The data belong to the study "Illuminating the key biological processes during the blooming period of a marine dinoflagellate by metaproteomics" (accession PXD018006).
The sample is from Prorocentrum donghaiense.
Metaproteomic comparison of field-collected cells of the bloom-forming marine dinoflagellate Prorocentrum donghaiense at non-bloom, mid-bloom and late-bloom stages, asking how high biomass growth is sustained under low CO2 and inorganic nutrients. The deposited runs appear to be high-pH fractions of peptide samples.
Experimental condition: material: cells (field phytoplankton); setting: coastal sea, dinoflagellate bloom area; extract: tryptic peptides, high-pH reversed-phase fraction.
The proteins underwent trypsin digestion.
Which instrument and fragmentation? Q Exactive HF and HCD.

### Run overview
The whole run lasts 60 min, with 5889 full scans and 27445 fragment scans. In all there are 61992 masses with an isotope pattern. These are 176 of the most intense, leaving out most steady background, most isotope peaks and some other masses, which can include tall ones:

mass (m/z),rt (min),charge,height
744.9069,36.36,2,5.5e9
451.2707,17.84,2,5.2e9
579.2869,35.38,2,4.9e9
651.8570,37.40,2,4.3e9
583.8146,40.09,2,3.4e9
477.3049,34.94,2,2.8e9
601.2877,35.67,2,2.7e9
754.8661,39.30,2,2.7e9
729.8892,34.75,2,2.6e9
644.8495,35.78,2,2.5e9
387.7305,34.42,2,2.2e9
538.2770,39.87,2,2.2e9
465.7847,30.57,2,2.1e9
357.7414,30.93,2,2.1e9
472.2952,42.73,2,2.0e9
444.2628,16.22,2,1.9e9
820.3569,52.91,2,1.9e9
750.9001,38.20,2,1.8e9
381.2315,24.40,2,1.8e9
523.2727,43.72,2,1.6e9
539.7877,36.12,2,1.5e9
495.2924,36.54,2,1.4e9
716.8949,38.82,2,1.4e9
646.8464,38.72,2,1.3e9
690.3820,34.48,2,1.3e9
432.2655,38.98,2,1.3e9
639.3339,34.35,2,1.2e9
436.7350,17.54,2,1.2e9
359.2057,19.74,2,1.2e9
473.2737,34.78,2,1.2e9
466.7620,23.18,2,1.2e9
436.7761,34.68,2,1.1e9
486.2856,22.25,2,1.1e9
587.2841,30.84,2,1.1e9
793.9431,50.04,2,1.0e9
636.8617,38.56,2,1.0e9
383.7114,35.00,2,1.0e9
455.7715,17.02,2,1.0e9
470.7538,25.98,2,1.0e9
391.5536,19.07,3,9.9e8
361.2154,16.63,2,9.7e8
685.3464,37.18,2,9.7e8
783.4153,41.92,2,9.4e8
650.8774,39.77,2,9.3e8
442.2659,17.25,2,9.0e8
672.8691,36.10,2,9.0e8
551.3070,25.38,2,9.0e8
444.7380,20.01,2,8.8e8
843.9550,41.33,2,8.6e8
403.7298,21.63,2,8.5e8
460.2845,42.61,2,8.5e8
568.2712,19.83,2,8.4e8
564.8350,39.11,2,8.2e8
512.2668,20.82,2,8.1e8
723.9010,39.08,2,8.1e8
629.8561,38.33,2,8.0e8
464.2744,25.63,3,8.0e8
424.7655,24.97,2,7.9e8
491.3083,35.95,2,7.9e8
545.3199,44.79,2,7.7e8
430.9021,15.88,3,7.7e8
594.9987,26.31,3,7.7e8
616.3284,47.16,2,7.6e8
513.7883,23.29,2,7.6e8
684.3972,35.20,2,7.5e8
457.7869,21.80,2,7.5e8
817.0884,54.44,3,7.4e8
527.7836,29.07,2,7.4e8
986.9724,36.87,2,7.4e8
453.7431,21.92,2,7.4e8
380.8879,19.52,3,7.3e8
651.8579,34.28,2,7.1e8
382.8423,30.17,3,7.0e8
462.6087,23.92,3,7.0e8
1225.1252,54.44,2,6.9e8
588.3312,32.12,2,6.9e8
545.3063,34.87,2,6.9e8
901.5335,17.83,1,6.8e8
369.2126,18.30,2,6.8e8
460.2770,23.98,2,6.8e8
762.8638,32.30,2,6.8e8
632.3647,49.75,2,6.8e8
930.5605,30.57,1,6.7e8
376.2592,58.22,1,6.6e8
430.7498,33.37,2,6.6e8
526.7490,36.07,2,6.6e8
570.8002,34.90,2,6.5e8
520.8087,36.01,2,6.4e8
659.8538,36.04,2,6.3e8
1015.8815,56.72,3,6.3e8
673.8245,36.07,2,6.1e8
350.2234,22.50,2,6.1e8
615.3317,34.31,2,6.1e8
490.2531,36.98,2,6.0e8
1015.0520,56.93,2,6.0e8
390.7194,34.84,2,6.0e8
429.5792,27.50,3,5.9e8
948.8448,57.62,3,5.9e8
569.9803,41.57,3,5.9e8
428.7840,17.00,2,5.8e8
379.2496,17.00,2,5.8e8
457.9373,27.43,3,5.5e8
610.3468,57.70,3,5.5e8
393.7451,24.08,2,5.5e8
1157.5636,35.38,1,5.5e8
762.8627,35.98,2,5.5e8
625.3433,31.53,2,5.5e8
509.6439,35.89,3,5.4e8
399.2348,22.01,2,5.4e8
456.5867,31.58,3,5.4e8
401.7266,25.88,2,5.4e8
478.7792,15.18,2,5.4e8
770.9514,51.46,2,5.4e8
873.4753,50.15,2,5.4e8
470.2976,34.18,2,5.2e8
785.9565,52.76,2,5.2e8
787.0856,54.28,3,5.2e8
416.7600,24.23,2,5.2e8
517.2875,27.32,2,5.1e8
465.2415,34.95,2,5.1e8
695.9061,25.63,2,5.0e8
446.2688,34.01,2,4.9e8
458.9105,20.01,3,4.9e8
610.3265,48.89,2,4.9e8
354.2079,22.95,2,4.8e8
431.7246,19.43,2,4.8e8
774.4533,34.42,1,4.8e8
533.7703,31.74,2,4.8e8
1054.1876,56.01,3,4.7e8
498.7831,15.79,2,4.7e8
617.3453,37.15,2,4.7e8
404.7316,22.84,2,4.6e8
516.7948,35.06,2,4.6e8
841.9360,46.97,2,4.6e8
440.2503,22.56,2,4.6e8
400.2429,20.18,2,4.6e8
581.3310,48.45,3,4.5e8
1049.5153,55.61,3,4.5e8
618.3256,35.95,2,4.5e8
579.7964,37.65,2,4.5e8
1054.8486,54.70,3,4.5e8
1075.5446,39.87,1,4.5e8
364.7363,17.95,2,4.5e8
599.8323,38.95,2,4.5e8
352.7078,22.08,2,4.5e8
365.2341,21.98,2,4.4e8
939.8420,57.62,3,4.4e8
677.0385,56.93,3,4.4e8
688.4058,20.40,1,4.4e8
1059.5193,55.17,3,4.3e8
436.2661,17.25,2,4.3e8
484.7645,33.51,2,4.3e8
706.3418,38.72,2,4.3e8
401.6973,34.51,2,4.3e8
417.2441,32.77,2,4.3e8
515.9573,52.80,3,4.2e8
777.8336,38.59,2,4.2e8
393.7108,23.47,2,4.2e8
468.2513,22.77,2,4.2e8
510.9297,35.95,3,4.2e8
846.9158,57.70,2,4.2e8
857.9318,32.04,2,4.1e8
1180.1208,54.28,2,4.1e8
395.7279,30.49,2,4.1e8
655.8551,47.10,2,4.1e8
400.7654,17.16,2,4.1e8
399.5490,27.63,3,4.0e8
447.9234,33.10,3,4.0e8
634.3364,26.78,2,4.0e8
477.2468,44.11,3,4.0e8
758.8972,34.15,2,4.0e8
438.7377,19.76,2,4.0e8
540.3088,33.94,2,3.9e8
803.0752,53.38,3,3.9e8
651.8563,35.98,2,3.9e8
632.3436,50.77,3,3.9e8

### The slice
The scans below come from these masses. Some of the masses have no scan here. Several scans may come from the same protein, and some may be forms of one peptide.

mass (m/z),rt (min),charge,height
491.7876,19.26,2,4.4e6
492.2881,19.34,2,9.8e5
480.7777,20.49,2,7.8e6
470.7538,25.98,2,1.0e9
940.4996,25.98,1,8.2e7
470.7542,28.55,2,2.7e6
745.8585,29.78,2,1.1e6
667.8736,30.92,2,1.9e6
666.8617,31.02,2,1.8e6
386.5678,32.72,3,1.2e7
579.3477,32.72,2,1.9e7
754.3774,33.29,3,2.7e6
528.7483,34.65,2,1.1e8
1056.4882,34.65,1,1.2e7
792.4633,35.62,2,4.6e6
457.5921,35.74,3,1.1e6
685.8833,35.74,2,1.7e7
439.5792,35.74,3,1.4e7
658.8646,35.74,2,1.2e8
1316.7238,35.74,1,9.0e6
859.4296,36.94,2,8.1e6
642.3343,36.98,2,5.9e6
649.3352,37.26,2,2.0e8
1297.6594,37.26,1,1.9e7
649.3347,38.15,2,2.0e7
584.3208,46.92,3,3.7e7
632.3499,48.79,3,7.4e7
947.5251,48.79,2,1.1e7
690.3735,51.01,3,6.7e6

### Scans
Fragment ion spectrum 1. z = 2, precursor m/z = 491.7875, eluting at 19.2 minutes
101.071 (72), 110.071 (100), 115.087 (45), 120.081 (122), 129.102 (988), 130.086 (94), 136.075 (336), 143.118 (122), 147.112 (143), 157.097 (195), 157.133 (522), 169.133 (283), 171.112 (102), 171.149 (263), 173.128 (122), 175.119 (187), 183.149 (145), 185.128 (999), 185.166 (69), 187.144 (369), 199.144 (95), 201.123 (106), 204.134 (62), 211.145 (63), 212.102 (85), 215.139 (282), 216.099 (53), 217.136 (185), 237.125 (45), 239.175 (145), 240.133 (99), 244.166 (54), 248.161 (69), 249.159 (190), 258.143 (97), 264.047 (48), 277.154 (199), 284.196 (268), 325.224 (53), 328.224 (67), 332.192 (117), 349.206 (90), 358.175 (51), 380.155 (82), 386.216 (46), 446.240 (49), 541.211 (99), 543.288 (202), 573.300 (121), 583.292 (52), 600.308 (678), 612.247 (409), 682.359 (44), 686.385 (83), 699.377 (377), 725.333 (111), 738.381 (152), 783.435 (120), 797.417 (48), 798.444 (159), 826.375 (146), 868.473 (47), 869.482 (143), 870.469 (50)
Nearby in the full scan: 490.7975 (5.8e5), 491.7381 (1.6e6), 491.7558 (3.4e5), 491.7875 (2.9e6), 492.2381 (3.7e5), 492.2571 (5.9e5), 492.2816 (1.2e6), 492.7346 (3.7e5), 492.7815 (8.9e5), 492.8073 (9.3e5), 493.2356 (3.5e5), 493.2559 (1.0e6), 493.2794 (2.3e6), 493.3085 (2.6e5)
Sequence: IAVVGPNGAGK (firm, 99%)
Protein: ABC transporter domain-containing protein (PCOR1329_LOCUS29092, A0ABN9SEH1, Prorocentrum cordatum)
Marked peaks: y1-H2O = 129.102 | y1-NH3 = 130.086 | y1 = 147.112 | a2 = 157.133 | b2 = 185.128 | y2 = 204.134 | y3-NH3 = 258.143 | b3 = 284.196 | y4 = 332.192 | y5 = 446.240 | y6 = 543.288 | y7 = 600.308 | y8 = 699.377 | y9 = 798.444 | y10 = 869.482

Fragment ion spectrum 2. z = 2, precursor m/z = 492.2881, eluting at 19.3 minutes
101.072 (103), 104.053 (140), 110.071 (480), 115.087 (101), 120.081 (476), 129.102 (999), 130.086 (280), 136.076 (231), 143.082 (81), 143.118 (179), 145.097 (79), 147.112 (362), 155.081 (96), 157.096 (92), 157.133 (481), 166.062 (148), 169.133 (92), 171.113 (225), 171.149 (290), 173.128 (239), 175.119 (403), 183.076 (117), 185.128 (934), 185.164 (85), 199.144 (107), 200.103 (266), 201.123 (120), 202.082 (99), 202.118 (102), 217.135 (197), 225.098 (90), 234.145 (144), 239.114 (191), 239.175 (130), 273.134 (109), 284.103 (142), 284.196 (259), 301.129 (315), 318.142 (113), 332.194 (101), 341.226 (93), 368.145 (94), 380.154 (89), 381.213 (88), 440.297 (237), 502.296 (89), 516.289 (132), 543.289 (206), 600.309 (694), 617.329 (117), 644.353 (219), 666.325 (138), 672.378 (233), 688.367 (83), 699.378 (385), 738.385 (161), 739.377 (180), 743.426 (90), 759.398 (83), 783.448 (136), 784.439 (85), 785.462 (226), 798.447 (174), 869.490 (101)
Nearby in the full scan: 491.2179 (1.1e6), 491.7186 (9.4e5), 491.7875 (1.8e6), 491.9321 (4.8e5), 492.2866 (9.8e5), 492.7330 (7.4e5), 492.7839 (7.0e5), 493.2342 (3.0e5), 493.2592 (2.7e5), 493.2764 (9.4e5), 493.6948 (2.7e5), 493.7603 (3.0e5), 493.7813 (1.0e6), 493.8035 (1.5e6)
Sequence: IAVVGPNGAGK via the M+1 peak (firm, 99%)
Protein: ABC transporter domain-containing protein (PCOR1329_LOCUS29092, A0ABN9SEH1, Prorocentrum cordatum)
Marked peaks: y1-H2O = 129.102 | y1-NH3 = 130.086 | y1 = 147.112 | a2 = 157.133 | b2 = 185.128 | b3 = 284.196 | y4 = 332.194 | y6 = 543.289 | y7 = 600.309 | y8 = 699.378 | y9 = 798.447 | y10 = 869.490

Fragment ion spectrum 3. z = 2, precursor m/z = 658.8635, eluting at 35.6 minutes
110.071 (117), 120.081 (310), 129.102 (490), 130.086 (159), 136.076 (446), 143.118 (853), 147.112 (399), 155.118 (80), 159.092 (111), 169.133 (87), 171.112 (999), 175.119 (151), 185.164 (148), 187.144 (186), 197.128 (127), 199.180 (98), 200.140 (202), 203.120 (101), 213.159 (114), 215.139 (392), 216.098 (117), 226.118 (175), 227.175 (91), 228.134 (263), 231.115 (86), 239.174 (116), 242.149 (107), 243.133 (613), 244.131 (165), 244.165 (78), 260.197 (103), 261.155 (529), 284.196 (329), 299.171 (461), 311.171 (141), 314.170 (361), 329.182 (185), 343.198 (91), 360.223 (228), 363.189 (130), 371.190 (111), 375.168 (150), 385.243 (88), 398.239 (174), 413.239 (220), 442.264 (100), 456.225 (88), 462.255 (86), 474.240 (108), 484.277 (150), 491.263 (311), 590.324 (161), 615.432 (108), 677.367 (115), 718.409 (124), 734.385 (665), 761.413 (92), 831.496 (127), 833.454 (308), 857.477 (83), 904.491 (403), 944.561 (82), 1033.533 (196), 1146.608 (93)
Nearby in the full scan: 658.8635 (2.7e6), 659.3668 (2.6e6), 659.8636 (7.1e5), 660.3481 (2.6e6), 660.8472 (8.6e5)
Sequence: AVLEAVGSVMVNK (firm, 99%)
Protein: Serine hydroxymethyltransferase (PCOR1329_LOCUS23463, A0ABN9RSZ7, Prorocentrum cordatum)
Marked peaks: y1-H2O = 129.102 | y1-NH3 = 130.086 | a2 = 143.118 | y1 = 147.112 | b2 = 171.112 | internal VL-CO = 185.164 | internal VM-CO = 203.120 | internal VL = 213.159 | internal LE-CO = 215.139 | internal AVG = 228.134 | internal VM = 231.115 | internal LE = 243.133 | y2-NH3 = 244.131 | y2 = 261.155 | b3 = 284.196 | internal LEA = 314.170 | y3-NH3 = 343.198 | y3 = 360.223 | internal GSVM = 375.168 | a4 = 385.243 | b4 = 413.239 | y4-NH3 = 474.240 | b5 = 484.277 | y4 = 491.263 | y6 = 677.367 | y7 = 734.385 | y8 = 833.454 | y9 = 904.491 | y10 = 1033.533 | y11 = 1146.608

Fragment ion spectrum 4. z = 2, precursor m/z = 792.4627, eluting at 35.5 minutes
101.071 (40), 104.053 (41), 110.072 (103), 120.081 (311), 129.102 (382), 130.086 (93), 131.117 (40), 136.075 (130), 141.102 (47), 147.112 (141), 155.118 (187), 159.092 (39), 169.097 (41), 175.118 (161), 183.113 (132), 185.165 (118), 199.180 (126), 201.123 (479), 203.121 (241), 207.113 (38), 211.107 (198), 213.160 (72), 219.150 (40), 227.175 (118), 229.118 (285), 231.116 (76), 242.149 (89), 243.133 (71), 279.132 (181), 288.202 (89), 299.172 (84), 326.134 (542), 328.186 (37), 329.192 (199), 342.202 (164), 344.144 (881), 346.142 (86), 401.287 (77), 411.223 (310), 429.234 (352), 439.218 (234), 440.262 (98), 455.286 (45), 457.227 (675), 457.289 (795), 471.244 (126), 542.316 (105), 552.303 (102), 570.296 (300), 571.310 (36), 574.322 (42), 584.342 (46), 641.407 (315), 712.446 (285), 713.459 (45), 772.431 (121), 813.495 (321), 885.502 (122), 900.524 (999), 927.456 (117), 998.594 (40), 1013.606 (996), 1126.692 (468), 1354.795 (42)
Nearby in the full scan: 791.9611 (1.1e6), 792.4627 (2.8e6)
Sequence: EVDIIISTAAIPGRK via the M+1 peak (firm, 99%)
Protein: proton-translocating NAD(P)(+) transhydrogenase (PCOR1329_LOCUS42004, A0ABN9TVK8, Prorocentrum cordatum)
Marked peaks: y1-H2O = 129.102 | y1-NH3 = 130.086 | y1 = 147.112 | internal II-CO = 199.180 | a2 = 201.123 | b2-H2O = 211.107 | internal II = 227.175 | b2 = 229.118 | b3-H2O = 326.134 | internal VDI = 328.186 | internal DII = 342.202 | b3 = 344.144 | a4 = 429.234 | b4-H2O = 439.218 | y4-NH3 = 440.262 | internal DIII = 455.286 | b4 = 457.227 | y4 = 457.289 | b5-H2O = 552.303 | y6 = 641.407 | y7 = 712.446 | y8 = 813.495 | y9 = 900.524 | y10 = 1013.606 | y11 = 1126.692 | y13 = 1354.795

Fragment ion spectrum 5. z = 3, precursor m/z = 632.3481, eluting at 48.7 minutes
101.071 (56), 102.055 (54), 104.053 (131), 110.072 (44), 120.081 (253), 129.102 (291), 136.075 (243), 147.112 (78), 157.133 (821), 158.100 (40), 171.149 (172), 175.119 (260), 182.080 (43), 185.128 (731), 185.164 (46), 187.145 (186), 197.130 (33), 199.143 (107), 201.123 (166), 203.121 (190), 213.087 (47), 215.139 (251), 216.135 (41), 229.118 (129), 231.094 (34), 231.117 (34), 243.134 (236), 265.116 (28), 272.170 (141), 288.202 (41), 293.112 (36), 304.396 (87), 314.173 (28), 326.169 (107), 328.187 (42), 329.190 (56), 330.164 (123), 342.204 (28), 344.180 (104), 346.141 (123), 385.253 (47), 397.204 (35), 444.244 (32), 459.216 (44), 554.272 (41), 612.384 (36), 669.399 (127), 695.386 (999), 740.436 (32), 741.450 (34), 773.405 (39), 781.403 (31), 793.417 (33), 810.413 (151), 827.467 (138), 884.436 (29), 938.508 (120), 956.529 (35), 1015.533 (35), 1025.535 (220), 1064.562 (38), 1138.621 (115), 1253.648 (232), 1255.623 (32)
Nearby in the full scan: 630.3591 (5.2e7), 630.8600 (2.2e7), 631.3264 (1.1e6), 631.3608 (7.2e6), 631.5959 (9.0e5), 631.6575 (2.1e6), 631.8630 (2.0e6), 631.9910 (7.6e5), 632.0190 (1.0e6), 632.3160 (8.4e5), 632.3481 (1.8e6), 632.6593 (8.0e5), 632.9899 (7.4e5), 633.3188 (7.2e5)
Sequence: LALETIDLSKDPYFLR via the M+1 peak (firm, 99%)
Protein: Matrin-type domain-containing protein (PCOR1329_LOCUS42129, A0ABN9TTA9, Prorocentrum cordatum)
Marked peaks: E immonium = 102.055 | F immonium = 120.081 | Y immonium = 136.075 | a2 = 157.133 | y1 = 175.119 | b2 = 185.128 | internal TI-CO = 187.145 | internal TI-H2O = 197.130 | internal LS = 201.123 | internal DP = 213.087 | internal TI = 215.139 | internal SK = 216.135 | internal ID = 229.118 | internal LE = 243.134 | y2 = 288.202 | internal ALE = 314.173 | internal LET-H2O = 326.169 | internal TID = 330.164 | internal IDL = 342.204 | internal LET = 344.180 | internal DLSK = 444.244 | y5 = 695.386 | y6 = 810.413 | y7 = 938.508 | b9 = 956.529 | y8 = 1025.535 | y9 = 1138.621 | y10 = 1253.648

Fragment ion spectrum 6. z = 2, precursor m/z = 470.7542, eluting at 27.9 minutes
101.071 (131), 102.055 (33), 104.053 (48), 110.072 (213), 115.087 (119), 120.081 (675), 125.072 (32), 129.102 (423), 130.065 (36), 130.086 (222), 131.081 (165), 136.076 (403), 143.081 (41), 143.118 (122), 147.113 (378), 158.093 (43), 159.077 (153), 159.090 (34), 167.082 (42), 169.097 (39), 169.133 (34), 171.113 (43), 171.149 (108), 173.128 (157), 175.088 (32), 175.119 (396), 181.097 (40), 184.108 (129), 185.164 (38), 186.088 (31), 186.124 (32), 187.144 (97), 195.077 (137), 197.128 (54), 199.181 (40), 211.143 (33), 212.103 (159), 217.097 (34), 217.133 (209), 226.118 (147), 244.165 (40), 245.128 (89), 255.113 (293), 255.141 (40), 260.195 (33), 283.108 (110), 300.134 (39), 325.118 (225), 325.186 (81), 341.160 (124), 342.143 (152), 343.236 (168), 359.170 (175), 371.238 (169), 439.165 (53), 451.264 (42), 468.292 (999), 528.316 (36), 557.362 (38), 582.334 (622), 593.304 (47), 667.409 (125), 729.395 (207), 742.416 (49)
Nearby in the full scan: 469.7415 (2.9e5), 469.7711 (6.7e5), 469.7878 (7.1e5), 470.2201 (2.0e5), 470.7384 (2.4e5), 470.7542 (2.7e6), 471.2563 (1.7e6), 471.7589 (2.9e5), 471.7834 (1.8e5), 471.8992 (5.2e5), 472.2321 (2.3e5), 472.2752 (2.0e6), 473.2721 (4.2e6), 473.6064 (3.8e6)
Sequence: NPFNPPVR (firm, 98%)
Protein: Ubiquitin-like domain-containing protein (PCOR1329_LOCUS57875, A0ABN9VGQ4, Prorocentrum cordatum)
Marked peaks: F immonium = 120.081 | y1-NH3 = 158.093 | internal PV-CO = 169.133 | y1 = 175.119 | a2 = 184.108 | b2-NH3 = 195.077 | internal PV = 197.128 | b2 = 212.103 | internal PF-CO = 217.133 | internal PF = 245.128 | b3-H2O = 341.160 | b3-NH3 = 342.143 | b3 = 359.170 | y3 = 371.238 | y4-NH3 = 451.264 | y4 = 468.292 | y5 = 582.334 | y6 = 729.395

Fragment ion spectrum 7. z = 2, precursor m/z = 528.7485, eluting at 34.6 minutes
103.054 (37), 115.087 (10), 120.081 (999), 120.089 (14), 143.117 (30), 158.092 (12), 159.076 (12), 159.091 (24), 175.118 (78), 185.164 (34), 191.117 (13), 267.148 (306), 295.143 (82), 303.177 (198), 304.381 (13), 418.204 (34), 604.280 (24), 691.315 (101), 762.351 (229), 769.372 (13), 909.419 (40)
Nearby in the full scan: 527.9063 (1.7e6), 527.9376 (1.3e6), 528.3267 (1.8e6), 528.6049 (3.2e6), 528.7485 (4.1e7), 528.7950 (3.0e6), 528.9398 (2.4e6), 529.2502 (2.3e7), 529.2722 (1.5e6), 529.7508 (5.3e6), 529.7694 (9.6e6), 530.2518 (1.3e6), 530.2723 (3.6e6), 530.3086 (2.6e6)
Sequence: FFASWDGAR (firm, 99%)
Protein: Matrin-type domain-containing protein (PCOR1329_LOCUS42129, A0ABN9TTA9, Prorocentrum cordatum)
Marked peaks: F immonium = 120.081 | y1-NH3 = 158.092 | internal AS = 159.076 | W immonium = 159.091 | y1 = 175.118 | a2 = 267.148 | b2 = 295.143 | y3 = 303.177 | y4 = 418.204 | y5 = 604.280 | y6 = 691.315 | y7 = 762.351 | y8 = 909.419

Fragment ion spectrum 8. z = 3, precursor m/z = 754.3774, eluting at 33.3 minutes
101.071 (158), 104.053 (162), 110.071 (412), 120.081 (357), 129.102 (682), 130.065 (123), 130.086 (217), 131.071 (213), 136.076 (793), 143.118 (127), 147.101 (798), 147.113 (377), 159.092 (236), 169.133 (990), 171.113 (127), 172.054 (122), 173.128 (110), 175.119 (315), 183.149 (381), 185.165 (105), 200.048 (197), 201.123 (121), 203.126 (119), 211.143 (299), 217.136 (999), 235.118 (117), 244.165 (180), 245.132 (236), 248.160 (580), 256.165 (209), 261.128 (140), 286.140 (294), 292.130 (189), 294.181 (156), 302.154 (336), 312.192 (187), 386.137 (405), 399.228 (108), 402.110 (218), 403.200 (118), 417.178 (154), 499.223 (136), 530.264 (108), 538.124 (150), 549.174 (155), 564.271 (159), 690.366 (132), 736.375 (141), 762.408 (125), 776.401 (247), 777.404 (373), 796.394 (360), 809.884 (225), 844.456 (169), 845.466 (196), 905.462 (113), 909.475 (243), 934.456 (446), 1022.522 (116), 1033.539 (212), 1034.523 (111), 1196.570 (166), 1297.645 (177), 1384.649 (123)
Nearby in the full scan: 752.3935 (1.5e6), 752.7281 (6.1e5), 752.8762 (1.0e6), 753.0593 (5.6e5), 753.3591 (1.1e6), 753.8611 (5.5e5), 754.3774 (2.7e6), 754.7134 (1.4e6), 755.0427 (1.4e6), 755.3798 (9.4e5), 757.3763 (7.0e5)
Sequence: IMGLDLPHGGHLSHGFQTDTK (good, 90%)
Protein: Serine hydroxymethyltransferase (PCOR1329_LOCUS23463, A0ABN9RSZ7, Prorocentrum cordatum)
Marked peaks: Q immonium = 101.071 | M immonium = 104.053 | H immonium = 110.071 | F immonium = 120.081 | y1-H2O = 129.102 | y1-NH3 = 130.086 | y1 = 147.113 | a2 = 217.136 | b2 = 245.132 | y2 = 248.160 | internal GLD = 286.140 | b3 = 302.154 | internal MGLD = 417.178 | b5 = 530.264 | y15++ = 809.884 | y13 = 1384.649

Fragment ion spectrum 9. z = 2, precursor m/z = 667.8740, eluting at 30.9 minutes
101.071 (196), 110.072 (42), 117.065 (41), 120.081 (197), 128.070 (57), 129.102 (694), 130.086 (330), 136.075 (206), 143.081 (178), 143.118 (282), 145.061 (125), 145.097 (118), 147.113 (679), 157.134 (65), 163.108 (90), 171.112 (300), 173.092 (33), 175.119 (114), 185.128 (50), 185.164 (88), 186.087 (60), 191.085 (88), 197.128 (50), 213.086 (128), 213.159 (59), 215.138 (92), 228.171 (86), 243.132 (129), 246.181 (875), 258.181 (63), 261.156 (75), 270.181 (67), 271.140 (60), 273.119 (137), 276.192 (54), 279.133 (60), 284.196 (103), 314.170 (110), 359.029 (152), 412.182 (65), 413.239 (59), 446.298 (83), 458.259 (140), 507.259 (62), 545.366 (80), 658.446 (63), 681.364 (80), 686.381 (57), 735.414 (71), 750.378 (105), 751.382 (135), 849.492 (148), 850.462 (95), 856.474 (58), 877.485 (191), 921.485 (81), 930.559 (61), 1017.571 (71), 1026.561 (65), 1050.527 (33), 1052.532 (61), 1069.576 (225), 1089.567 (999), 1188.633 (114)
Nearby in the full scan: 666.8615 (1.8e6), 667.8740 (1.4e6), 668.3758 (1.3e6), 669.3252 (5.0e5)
Sequence: AVLEAVGSVM[+15.9949]VNK via the M+2 peak (good, 90%)
Protein: Serine hydroxymethyltransferase (PCOR1329_LOCUS23463, A0ABN9RSZ7, Prorocentrum cordatum)
Marked peaks: y1-H2O = 129.102 | y1-NH3 = 130.086 | a2 = 143.118 | y1 = 147.113 | b2 = 171.112 | y2 = 261.156 | b3 = 284.196 | internal LEA = 314.170 | b4 = 413.239 | y4 = 507.259 | y7-CH4SO = 686.381 | y7 = 750.378 | y7 M+1 = 751.382

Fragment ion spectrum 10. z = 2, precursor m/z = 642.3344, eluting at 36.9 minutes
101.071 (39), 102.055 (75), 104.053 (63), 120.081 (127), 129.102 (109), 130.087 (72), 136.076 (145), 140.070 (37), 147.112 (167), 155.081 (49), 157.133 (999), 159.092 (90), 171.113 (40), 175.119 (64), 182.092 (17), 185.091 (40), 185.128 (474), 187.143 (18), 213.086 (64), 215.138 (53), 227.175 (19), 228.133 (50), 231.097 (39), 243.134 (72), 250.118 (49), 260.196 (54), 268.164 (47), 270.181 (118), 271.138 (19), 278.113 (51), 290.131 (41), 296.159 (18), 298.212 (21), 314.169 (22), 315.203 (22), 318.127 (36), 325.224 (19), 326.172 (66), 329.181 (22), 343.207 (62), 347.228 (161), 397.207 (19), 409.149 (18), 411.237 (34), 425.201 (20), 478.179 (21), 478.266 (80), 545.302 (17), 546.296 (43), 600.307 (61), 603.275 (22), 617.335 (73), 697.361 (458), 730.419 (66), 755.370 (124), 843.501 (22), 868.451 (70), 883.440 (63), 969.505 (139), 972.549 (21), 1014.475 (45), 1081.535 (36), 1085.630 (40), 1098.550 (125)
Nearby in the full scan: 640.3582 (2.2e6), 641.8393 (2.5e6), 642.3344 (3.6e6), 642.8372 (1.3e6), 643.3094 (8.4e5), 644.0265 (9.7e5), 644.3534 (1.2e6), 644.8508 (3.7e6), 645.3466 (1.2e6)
Sequence: LGVMWPGAEPAR (good, 85%)
Protein: Endoglycoceramidase (PCOR1329_LOCUS74171, A0ABN9X7K2, Prorocentrum cordatum)
Marked peaks: E immonium = 102.055 | M immonium = 104.053 | W immonium = 159.092 | b2 = 171.113 | y1 = 175.119 | b3 = 270.181 | y3 = 343.207 | y6 = 600.307 | y7 = 697.361 | y8 = 883.440 | y9 = 1014.475

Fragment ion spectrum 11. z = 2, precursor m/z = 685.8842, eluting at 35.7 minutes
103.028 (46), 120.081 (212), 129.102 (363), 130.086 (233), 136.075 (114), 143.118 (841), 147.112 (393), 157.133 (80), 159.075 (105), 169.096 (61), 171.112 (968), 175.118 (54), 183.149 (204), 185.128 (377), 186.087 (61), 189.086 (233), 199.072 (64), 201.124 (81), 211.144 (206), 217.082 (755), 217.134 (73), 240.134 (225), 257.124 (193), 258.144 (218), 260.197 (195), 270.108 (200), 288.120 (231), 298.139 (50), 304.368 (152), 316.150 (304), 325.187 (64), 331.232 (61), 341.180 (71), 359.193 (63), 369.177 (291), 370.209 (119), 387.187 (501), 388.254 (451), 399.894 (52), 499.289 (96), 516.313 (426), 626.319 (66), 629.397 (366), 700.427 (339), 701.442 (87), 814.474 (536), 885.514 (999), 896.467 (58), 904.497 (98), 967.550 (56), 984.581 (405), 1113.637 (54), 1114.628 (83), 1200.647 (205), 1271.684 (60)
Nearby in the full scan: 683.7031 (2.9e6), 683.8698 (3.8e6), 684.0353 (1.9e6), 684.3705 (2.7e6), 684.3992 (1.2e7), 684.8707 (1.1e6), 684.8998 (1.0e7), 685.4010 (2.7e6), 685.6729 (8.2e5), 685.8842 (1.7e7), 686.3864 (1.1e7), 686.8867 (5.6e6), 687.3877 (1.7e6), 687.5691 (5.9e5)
Sequence: VASEVANAIQGAIK (firm, 99%)
Protein: Small ribosomal subunit protein uS5 (PMIC02512_LOCUS3367, A0A7S2TDB5, Prorocentrum micans)
Marked peaks: y1-H2O = 129.102 | y1-NH3 = 130.086 | a2 = 143.118 | y1 = 147.112 | internal AI-CO = 157.133 | internal AS = 159.075 | b2 = 171.112 | internal AI = 185.128 | internal AN = 186.087 | internal SE-CO = 189.086 | internal SE-H2O = 199.072 | internal SE = 217.082 | b3-H2O = 240.134 | internal ANA = 257.124 | b3 = 258.144 | y2 = 260.197 | internal ASE-H2O = 270.108 | internal ASE = 288.120 | internal SEV-H2O = 298.139 | internal SEV = 316.150 | y3 = 331.232 | a4 = 359.193 | b4-H2O = 369.177 | internal ANAI = 370.209 | b4 = 387.187 | y4 = 388.254 | y5-NH3 = 499.289 | y5 = 516.313 | y6 = 629.397 | y7 = 700.427 | y8 = 814.474 | y9 = 885.514 | y10-NH3 = 967.550 | y10 = 984.581 | y12 = 1200.647 | y13 = 1271.684

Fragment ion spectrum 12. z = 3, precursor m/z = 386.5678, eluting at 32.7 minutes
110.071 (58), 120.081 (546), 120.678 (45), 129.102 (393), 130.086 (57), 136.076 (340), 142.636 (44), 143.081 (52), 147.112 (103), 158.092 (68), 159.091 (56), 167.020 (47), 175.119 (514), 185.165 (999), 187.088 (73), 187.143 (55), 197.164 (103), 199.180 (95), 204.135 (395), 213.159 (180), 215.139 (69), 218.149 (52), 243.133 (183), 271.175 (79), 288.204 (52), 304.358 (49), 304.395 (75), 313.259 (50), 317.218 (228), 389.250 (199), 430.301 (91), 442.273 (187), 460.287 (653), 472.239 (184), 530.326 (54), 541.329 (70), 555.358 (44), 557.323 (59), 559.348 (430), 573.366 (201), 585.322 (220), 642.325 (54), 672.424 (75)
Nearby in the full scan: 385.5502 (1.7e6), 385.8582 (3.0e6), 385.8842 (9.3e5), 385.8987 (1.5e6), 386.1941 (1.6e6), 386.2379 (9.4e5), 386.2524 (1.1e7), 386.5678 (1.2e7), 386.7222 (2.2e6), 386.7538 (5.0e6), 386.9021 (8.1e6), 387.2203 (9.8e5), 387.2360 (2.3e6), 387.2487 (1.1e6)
Sequence: KVDEILATIR (firm, 99%)
Protein: Uncharacterized protein (PCOR1329_LOCUS64554, A0ABN9W6R6, Prorocentrum cordatum)
Marked peaks: y1-NH3 = 158.092 | y1 = 175.119 | y2-NH3 = 271.175 | y2 = 288.204 | y3 = 389.250 | y4-H2O = 442.273 | y4 = 460.287 | b4 = 472.239 | y5-H2O = 555.358 | y5 = 573.366 | b5 = 585.322

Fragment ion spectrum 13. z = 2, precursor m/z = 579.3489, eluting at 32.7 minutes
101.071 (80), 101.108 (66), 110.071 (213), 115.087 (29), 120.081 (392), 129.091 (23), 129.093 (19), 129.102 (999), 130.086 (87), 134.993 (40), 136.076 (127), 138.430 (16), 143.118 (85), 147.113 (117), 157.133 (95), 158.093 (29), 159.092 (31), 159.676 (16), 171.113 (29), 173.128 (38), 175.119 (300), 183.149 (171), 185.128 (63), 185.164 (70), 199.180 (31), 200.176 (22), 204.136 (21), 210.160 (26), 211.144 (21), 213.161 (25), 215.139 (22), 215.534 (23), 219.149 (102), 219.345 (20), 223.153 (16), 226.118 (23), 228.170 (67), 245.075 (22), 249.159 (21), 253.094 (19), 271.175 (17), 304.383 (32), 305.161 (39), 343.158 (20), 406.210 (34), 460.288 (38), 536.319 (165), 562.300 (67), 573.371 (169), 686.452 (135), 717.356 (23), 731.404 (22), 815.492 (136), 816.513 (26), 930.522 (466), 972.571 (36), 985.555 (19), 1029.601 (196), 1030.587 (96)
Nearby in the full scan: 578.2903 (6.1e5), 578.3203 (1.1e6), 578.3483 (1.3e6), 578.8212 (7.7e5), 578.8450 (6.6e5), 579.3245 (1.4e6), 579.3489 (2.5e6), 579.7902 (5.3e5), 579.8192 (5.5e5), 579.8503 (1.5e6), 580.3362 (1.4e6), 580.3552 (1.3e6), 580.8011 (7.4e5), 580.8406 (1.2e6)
The same neutral mass as scan 12, in a different charge state and at about the same time. Shared peaks include scan 12's y1, y4 and y5.
Sequence: KVDEILATIR (firm, 99%)
Protein: Uncharacterized protein (PCOR1329_LOCUS64554, A0ABN9W6R6, Prorocentrum cordatum)
Marked peaks: a1 = 101.108 | y1-NH3 = 158.093 | y1 = 175.119 | a2 = 200.176 | b2-H2O = 210.160 | b2-NH3 = 211.144 | b2 = 228.170 | y2-NH3 = 271.175 | y4 = 460.288 | y5 = 573.371 | y6 = 686.452 | y7 = 815.492 | y8 = 930.522 | y9 = 1029.601

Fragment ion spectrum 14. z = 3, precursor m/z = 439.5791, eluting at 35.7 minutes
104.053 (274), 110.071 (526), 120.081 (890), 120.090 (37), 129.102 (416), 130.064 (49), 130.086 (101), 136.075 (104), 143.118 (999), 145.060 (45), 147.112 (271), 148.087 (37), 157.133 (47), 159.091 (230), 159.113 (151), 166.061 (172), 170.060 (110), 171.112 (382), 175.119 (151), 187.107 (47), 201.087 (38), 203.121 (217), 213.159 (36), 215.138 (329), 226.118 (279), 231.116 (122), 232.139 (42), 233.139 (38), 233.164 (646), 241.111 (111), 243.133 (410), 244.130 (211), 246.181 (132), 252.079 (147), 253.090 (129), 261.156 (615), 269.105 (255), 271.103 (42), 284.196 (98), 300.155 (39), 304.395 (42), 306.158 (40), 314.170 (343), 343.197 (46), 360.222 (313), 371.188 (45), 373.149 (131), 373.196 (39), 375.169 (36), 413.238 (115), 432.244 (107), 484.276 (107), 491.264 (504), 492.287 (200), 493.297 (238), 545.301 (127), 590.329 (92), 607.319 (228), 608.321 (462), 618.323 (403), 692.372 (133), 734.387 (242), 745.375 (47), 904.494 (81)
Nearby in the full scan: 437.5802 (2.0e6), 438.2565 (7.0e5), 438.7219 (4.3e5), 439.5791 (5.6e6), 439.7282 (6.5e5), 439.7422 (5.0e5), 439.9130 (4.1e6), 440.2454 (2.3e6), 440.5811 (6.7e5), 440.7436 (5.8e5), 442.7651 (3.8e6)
Same neutral mass as scan 3, in a different charge state and at about the same time. Shared peaks include that scan's b4, b5, y1, y2, y3, y4, y7 and y9.
Sequence: AVLEAVGSVMVNK (firm, 99%)
Protein: Serine hydroxymethyltransferase (PCOR1329_LOCUS23463, A0ABN9RSZ7, Prorocentrum cordatum)
Marked peaks: M immonium = 104.053 | y1-H2O = 129.102 | y1-NH3 = 130.086 | a2 = 143.118 | y1 = 147.112 | b2 = 171.112 | y2-NH3 = 244.130 | y2 = 261.156 | b3 = 284.196 | internal EAV = 300.155 | internal LEA = 314.170 | y3-NH3 = 343.197 | y3 = 360.222 | internal GSVM = 375.169 | b4 = 413.238 | b5 = 484.276 | y4 = 491.264 | y5 = 590.329 | y7 = 734.387 | y9 = 904.494

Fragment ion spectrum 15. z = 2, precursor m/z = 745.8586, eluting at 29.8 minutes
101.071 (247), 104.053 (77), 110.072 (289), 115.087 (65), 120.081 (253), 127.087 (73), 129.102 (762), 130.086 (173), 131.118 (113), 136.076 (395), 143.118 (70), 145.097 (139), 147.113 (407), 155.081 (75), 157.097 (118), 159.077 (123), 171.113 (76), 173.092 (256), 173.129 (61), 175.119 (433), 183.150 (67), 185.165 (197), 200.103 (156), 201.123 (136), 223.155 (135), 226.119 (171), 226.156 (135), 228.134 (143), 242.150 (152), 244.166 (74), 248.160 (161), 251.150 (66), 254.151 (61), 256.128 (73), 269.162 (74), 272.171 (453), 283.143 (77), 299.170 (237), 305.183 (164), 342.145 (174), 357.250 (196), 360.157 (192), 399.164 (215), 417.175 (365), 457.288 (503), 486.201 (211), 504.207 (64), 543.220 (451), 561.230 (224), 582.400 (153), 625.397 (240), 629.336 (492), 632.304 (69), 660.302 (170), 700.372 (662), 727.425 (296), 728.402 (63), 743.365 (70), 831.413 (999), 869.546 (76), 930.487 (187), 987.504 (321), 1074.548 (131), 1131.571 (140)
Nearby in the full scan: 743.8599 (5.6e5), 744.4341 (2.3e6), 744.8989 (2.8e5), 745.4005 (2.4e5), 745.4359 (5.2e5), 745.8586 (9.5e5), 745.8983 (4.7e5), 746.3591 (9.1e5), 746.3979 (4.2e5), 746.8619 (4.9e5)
Sequence: [-17.0265]-QFTGSGVMAGDGKPR (firm, 99%)
Protein: S-formylglutathione hydrolase (PCOR1329_LOCUS68901, A0ABN9WR49, Prorocentrum cordatum)
Marked peaks: Q immonium = 101.071 | M immonium = 104.053 | F immonium = 120.081 | internal GV-CO = 129.102 | internal GV = 157.097 | internal TG = 159.077 | y1 = 175.119 | internal KP = 226.156 | y2 = 272.171 | b3-H2O = 342.145 | b3 = 360.157 | b4-H2O = 399.164 | b4 = 417.175 | y4 = 457.288 | b5-H2O = 486.201 | b5 = 504.207 | b6-H2O = 543.220 | b6 = 561.230 | y6 = 629.336 | a7 = 632.304 | b7 = 660.302 | y7 = 700.372 | y8 = 831.413 | y9 = 930.487 | y10 = 987.504 | y11 = 1074.548 | y12 = 1131.571

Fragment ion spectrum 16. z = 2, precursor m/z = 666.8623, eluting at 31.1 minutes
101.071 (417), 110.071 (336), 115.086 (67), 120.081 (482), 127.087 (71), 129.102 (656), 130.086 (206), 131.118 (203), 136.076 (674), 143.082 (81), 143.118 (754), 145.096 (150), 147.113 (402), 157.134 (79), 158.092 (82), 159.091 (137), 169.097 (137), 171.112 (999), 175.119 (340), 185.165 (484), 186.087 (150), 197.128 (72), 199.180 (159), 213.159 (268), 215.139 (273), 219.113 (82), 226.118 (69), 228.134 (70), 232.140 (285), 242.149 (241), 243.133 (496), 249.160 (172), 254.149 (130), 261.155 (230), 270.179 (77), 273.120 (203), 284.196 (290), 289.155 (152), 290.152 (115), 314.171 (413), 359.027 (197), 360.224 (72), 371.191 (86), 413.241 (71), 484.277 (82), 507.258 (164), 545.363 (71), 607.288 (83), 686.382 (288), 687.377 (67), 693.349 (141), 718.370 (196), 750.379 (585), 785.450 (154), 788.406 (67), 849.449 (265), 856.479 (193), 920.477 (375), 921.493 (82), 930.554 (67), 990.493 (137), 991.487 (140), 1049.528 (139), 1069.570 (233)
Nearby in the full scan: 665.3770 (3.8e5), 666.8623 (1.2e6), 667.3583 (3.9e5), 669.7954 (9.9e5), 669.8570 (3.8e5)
Compared with scan 14, this peptide measures about 15.99 Da heavier. Recurring here: that scan's b2, b3, b4, b5, y1, y2 and y3. Shifted by that mass: scan 14's y4 to 507.258, y7 to 750.379, y9 to 920.477.
Sequence: AVLEAVGSVM[+15.9949]VNK (firm, 99%)
Protein: Serine hydroxymethyltransferase (PCOR1329_LOCUS23463, A0ABN9RSZ7, Prorocentrum cordatum)
Marked peaks: y1-H2O = 129.102 | y1-NH3 = 130.086 | a2 = 143.118 | y1 = 147.113 | b2 = 171.112 | internal AVG = 228.134 | y2 = 261.155 | b3 = 284.196 | internal LEA = 314.171 | y3 = 360.224 | b4 = 413.241 | b5 = 484.277 | y4 = 507.258 | y7-CH4SO = 686.382 | y7 = 750.379 | y8-CH4SO = 785.450 | y8 = 849.449 | y9 = 920.477 | y10 = 1049.528

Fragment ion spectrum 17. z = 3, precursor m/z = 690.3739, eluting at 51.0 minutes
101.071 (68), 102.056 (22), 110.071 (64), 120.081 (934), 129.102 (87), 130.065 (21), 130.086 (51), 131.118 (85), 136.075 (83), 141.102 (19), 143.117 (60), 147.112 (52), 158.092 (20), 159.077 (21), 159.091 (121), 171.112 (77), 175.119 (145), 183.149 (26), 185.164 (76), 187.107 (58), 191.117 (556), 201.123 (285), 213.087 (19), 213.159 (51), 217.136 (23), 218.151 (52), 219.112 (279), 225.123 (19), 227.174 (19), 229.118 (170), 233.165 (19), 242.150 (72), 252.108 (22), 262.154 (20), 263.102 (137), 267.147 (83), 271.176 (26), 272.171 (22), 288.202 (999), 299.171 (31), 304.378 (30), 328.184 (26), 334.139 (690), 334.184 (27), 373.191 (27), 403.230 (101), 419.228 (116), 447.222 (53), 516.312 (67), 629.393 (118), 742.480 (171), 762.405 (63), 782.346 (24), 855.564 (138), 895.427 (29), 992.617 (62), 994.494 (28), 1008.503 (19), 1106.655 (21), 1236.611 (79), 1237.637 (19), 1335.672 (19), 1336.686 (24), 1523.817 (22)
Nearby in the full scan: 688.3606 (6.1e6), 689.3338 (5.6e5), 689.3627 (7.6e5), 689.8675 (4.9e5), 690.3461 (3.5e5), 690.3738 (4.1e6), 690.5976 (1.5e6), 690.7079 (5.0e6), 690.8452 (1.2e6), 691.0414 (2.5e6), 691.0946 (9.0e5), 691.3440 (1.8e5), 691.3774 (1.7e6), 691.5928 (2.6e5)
Sequence: AFDIVSGGTDNHLLLIDLR (firm, 99%)
Protein: Serine hydroxymethyltransferase (PCOR1329_LOCUS23463, A0ABN9RSZ7, Prorocentrum cordatum)
Marked peaks: H immonium = 110.071 | F immonium = 120.081 | y1-NH3 = 158.092 | internal GT = 159.077 | y1 = 175.119 | internal IV-CO = 185.164 | internal VS = 187.107 | a2 = 191.117 | internal DI-CO = 201.123 | internal IV = 213.159 | b2 = 219.112 | internal LL = 227.174 | internal DI = 229.118 | internal NH = 252.108 | internal FD = 263.102 | y2-NH3 = 271.176 | y2 = 288.202 | internal DIV = 328.184 | b3 = 334.139 | y3 = 403.230 | a4 = 419.228 | b4 = 447.222 | y4 = 516.312 | y5 = 629.393 | y6 = 742.480 | y14++ = 762.405 | y7 = 855.564 | y8 = 992.617 | y9 = 1106.655 | y14 = 1523.817

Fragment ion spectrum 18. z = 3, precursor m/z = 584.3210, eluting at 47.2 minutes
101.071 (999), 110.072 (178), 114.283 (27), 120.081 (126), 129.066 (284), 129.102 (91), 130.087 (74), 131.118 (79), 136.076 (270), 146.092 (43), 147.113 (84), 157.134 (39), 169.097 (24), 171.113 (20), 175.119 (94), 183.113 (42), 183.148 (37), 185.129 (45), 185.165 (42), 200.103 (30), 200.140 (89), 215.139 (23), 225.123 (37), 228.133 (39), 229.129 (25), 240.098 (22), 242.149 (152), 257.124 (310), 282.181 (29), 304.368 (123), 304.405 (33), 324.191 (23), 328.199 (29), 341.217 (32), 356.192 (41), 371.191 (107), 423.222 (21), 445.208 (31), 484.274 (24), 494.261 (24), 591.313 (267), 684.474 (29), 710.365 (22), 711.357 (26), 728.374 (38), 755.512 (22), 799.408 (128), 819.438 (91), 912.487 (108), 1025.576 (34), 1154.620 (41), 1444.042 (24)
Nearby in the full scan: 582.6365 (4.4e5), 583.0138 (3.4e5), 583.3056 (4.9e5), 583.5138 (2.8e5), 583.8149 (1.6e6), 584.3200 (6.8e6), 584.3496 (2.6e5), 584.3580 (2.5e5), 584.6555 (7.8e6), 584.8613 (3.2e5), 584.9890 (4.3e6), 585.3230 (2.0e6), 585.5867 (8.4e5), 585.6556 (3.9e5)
Sequence: GAQVLQELLAHPAFEK (firm, 99%)
Protein: GUN4-like domain-containing protein (PCOR1329_LOCUS51696, A0ABN9UW68, Prorocentrum cordatum)
Marked peaks: a2 = 101.071 | H immonium = 110.072 | F immonium = 120.081 | b2 = 129.066 | y1-H2O = 129.102 | y1-NH3 = 130.087 | y1 = 147.113 | internal LA-CO = 157.134 | internal PA = 169.097 | internal LA = 185.129 | internal AQ = 200.103 | internal QV-CO = 200.140 | internal QV = 228.133 | a3 = 229.129 | b3-NH3 = 240.098 | internal LQ = 242.149 | b3 = 257.124 | a4 = 328.199 | internal QVL = 341.217 | b4 = 356.192 | internal LQE = 371.191 | y3 = 423.222 | internal PAFE = 445.208 | internal LQEL = 484.274 | y4 = 494.261 | y5 = 591.313 | y6-H2O = 710.365 | y6 = 728.374 | y7 = 799.408 | y8 = 912.487 | y9 = 1025.576 | y10 = 1154.620

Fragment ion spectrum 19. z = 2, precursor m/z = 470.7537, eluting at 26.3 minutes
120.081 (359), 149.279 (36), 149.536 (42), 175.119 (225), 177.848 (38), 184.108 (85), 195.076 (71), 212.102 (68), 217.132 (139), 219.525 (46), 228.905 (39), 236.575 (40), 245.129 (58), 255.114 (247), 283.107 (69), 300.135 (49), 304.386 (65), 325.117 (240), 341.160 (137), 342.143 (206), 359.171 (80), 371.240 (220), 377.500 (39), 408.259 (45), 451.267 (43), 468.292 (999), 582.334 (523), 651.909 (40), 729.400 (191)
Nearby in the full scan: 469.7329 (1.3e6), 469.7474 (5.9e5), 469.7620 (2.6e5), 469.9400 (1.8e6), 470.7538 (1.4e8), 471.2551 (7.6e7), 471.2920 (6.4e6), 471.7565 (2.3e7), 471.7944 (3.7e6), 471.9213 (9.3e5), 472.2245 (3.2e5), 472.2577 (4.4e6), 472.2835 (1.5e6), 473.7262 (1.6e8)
The same precursor as scan 6, but 2 min earlier. The peaks in common include scan 6's b2, b3, y1, y3, y4, y5 and y6.
Sequence: NPFNPPVR (firm, 99%)
Protein: Ubiquitin-like domain-containing protein (PCOR1329_LOCUS57875, A0ABN9VGQ4, Prorocentrum cordatum)
Marked peaks: F immonium = 120.081 | y1 = 175.119 | a2 = 184.108 | b2-NH3 = 195.076 | b2 = 212.102 | internal PF-CO = 217.132 | internal PF = 245.129 | b3-H2O = 341.160 | b3-NH3 = 342.143 | b3 = 359.171 | y3 = 371.240 | y4-NH3 = 451.267 | y4 = 468.292 | y5 = 582.334 | y6 = 729.400

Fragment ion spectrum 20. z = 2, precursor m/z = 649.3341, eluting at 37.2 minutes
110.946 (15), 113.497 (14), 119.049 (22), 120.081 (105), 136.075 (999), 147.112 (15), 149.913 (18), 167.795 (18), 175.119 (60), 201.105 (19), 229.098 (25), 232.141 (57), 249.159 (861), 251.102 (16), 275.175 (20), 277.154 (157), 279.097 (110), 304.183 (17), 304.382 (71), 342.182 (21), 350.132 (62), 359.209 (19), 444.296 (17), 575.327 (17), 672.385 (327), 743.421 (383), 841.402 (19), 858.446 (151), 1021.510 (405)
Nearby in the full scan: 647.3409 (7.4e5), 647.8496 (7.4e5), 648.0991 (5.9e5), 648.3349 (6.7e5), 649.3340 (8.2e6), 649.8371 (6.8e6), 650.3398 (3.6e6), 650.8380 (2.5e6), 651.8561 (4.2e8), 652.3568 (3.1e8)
Sequence: YIYDAPMIVGR (firm, 99%)
Protein: Proteasome alpha-type subunits domain-containing protein (PCOR1329_LOCUS15142, A0ABN9QXK8, Prorocentrum cordatum)
Marked peaks: Y immonium = 136.075 | y1 = 175.119 | internal PM-CO = 201.105 | internal PM = 229.098 | y2 = 232.141 | a2 = 249.159 | internal YD-CO = 251.102 | b2 = 277.154 | internal YD = 279.097 | internal PMI = 342.182 | internal YDA = 350.132 | y4 = 444.296 | y5 = 575.327 | y6 = 672.385 | y7 = 743.421 | y8 = 858.446 | y9 = 1021.510

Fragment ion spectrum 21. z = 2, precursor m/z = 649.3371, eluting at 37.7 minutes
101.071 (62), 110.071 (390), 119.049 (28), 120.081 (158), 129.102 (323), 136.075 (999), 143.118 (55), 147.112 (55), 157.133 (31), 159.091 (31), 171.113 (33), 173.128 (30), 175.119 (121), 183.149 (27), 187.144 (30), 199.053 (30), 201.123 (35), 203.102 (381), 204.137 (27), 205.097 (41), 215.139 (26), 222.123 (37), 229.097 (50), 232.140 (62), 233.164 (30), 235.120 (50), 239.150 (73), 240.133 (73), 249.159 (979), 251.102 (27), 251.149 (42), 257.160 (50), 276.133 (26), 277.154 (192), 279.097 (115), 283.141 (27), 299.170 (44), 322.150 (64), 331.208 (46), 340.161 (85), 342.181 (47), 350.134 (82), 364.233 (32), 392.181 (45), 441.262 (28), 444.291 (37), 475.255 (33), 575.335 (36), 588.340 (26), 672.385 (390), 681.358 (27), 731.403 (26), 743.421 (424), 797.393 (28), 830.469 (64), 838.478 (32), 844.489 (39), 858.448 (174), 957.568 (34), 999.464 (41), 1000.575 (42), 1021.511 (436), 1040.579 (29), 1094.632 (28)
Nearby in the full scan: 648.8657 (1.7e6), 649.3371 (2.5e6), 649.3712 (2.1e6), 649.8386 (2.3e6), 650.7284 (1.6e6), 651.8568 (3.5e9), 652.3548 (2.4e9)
Same precursor as scan 20. Recurring here: scan 20's y1, y2, y4, y5, y6, y7, y8 and y9.
Sequence: YIYDAPMIVGR (firm, 99%)
Protein: Proteasome alpha-type subunits domain-containing protein (PCOR1329_LOCUS15142, A0ABN9QXK8, Prorocentrum cordatum)
Marked peaks: Y immonium = 136.075 | y1 = 175.119 | y2 = 232.140 | a2 = 249.159 | internal YD-CO = 251.102 | b2 = 277.154 | internal YD = 279.097 | y3 = 331.208 | internal PMI = 342.181 | internal YDA = 350.134 | internal IYD = 392.181 | y4 = 444.291 | y5 = 575.335 | y6 = 672.385 | y7 = 743.421 | y8 = 858.448 | y9 = 1021.511

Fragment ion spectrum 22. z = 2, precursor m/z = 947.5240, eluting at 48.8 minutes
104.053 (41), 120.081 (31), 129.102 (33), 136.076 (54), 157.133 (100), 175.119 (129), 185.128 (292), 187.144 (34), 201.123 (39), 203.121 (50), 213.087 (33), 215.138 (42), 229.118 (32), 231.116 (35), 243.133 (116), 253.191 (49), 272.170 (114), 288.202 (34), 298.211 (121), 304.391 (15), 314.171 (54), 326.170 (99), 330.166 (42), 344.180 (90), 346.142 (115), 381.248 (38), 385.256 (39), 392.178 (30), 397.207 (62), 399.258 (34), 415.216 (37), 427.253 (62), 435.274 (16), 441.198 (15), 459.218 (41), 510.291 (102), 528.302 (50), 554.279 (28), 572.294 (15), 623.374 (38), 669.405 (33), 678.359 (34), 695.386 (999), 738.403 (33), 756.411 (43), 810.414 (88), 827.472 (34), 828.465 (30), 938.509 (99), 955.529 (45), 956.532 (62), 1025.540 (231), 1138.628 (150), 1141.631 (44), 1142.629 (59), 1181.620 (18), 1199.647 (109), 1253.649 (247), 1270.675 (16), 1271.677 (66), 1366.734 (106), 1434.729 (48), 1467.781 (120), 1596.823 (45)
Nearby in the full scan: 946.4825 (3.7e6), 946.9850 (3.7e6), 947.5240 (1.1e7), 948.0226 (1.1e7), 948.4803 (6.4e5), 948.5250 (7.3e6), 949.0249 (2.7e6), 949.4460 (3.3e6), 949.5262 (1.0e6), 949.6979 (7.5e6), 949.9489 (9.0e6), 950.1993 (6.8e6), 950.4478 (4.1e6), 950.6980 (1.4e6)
Sequence: LALETIDLSKDPYFLR (firm, 99%)
Protein: Matrin-type domain-containing protein (PCOR1329_LOCUS42129, A0ABN9TTA9, Prorocentrum cordatum)
Marked peaks: F immonium = 120.081 | Y immonium = 136.076 | a2 = 157.133 | y1 = 175.119 | b2 = 185.128 | internal TI-CO = 187.144 | internal LS = 201.123 | internal DP = 213.087 | internal TI = 215.138 | internal ID = 229.118 | internal LE = 243.133 | y2 = 288.202 | b3 = 298.211 | internal ALE = 314.171 | internal LET-H2O = 326.170 | internal TID = 330.166 | internal LET = 344.180 | a4 = 399.258 | internal ALET = 415.216 | b4 = 427.253 | y3 = 435.274 | b5-H2O = 510.291 | b5 = 528.302 | b6-H2O = 623.374 | y5-NH3 = 678.359 | y5 = 695.386 | b7-H2O = 738.403 | b7 = 756.411 | y6 = 810.414 | y7 = 938.509 | b9 = 956.532 | y8 = 1025.540 | y9 = 1138.628 | b11 = 1199.647 | y10 = 1253.649 | y11 = 1366.734 | y12 = 1467.781 | y13 = 1596.823
Likely interfering peptide: MVDLYESVQSAGNILPR (2+, m/z 946.48): b2 = 231.116 | y2 = 272.170 | b3 = 346.142 | y3 = 385.256 | y6 = 669.405 | y8 = 827.472 | y9 = 955.529 | y11 = 1141.631 | y12 = 1270.675

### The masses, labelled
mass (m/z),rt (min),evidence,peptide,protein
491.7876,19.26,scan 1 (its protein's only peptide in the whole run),IAVVGPNGAGK,ABC transporter domain-containing protein (A0ABN9SEH1) (rests on one peptide)
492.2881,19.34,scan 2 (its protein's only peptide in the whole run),IAVVGPNGAGK via the M+1 peak,ABC transporter domain-containing protein (A0ABN9SEH1) (rests on one peptide)
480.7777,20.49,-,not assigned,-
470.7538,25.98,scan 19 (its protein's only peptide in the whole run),NPFNPPVR,Ubiquitin-like domain-containing protein (A0ABN9VGQ4) (rests on one peptide)
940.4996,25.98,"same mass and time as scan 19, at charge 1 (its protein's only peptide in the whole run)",NPFNPPVR,Ubiquitin-like domain-containing protein (A0ABN9VGQ4) (rests on one peptide)
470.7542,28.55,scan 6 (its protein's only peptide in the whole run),NPFNPPVR,Ubiquitin-like domain-containing protein (A0ABN9VGQ4) (rests on one peptide)
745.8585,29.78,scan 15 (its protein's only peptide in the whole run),[-17.0265]-QFTGSGVMAGDGKPR,S-formylglutathione hydrolase (A0ABN9WR49) (rests on one peptide)
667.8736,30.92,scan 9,AVLEAVGSVM[+15.9949]VNK via the M+2 peak,Serine hydroxymethyltransferase (A0ABN9RSZ7)
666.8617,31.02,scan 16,AVLEAVGSVM[+15.9949]VNK,Serine hydroxymethyltransferase (A0ABN9RSZ7)
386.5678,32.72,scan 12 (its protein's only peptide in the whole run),KVDEILATIR,Uncharacterized protein (A0ABN9W6R6) (rests on one peptide)
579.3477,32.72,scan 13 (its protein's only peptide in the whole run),KVDEILATIR,Uncharacterized protein (A0ABN9W6R6) (rests on one peptide)
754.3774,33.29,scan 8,IMGLDLPHGGHLSHGFQTDTK,Serine hydroxymethyltransferase (A0ABN9RSZ7)
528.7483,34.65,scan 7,FFASWDGAR,Matrin-type domain-containing protein (A0ABN9TTA9)
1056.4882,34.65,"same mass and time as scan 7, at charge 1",FFASWDGAR,Matrin-type domain-containing protein (A0ABN9TTA9)
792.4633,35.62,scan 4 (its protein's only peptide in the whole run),EVDIIISTAAIPGRK via the M+1 peak,proton-translocating NAD(P)(+) transhydrogenase (A0ABN9TVK8) (rests on one peptide)
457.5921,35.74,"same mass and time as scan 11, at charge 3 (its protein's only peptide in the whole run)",VASEVANAIQGAIK,Small ribosomal subunit protein uS5 (A0A7S2TDB5) (rests on one peptide)
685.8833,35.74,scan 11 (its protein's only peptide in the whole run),VASEVANAIQGAIK,Small ribosomal subunit protein uS5 (A0A7S2TDB5) (rests on one peptide)
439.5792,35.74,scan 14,AVLEAVGSVMVNK,Serine hydroxymethyltransferase (A0ABN9RSZ7)
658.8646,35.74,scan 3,AVLEAVGSVMVNK,Serine hydroxymethyltransferase (A0ABN9RSZ7)
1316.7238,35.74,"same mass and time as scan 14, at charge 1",AVLEAVGSVMVNK,Serine hydroxymethyltransferase (A0ABN9RSZ7)
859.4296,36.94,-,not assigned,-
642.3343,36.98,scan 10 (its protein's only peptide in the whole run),LGVMWPGAEPAR,Endoglycoceramidase (A0ABN9X7K2) (rests on one peptide)
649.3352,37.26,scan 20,YIYDAPMIVGR,Proteasome alpha-type subunits domain-containing protein (A0ABN9QXK8)
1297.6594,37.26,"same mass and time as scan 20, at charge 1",YIYDAPMIVGR,Proteasome alpha-type subunits domain-containing protein (A0ABN9QXK8)
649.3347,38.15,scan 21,YIYDAPMIVGR,Proteasome alpha-type subunits domain-containing protein (A0ABN9QXK8)
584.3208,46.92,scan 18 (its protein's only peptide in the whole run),GAQVLQELLAHPAFEK,GUN4-like domain-containing protein (A0ABN9UW68) (rests on one peptide)
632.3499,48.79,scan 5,LALETIDLSKDPYFLR via the M+1 peak,Matrin-type domain-containing protein (A0ABN9TTA9)
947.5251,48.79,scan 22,LALETIDLSKDPYFLR,Matrin-type domain-containing protein (A0ABN9TTA9)
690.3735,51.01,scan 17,AFDIVSGGTDNHLLLIDLR,Serine hydroxymethyltransferase (A0ABN9RSZ7)

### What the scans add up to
- Scans 3, 8, 9, 14, 16 and 17: 3 peptides of Serine hydroxymethyltransferase (PCOR1329_LOCUS23463, A0ABN9RSZ7, Prorocentrum cordatum). These scans cover residues 75-87, 153-173 and 360-378 of its 1030 residues.
- Scans 5, 7 and 22: 2 peptides of Matrin-type domain-containing protein (PCOR1329_LOCUS42129, A0ABN9TTA9, Prorocentrum cordatum). These scans cover residues 33-48 and 194-202 of its 241 residues.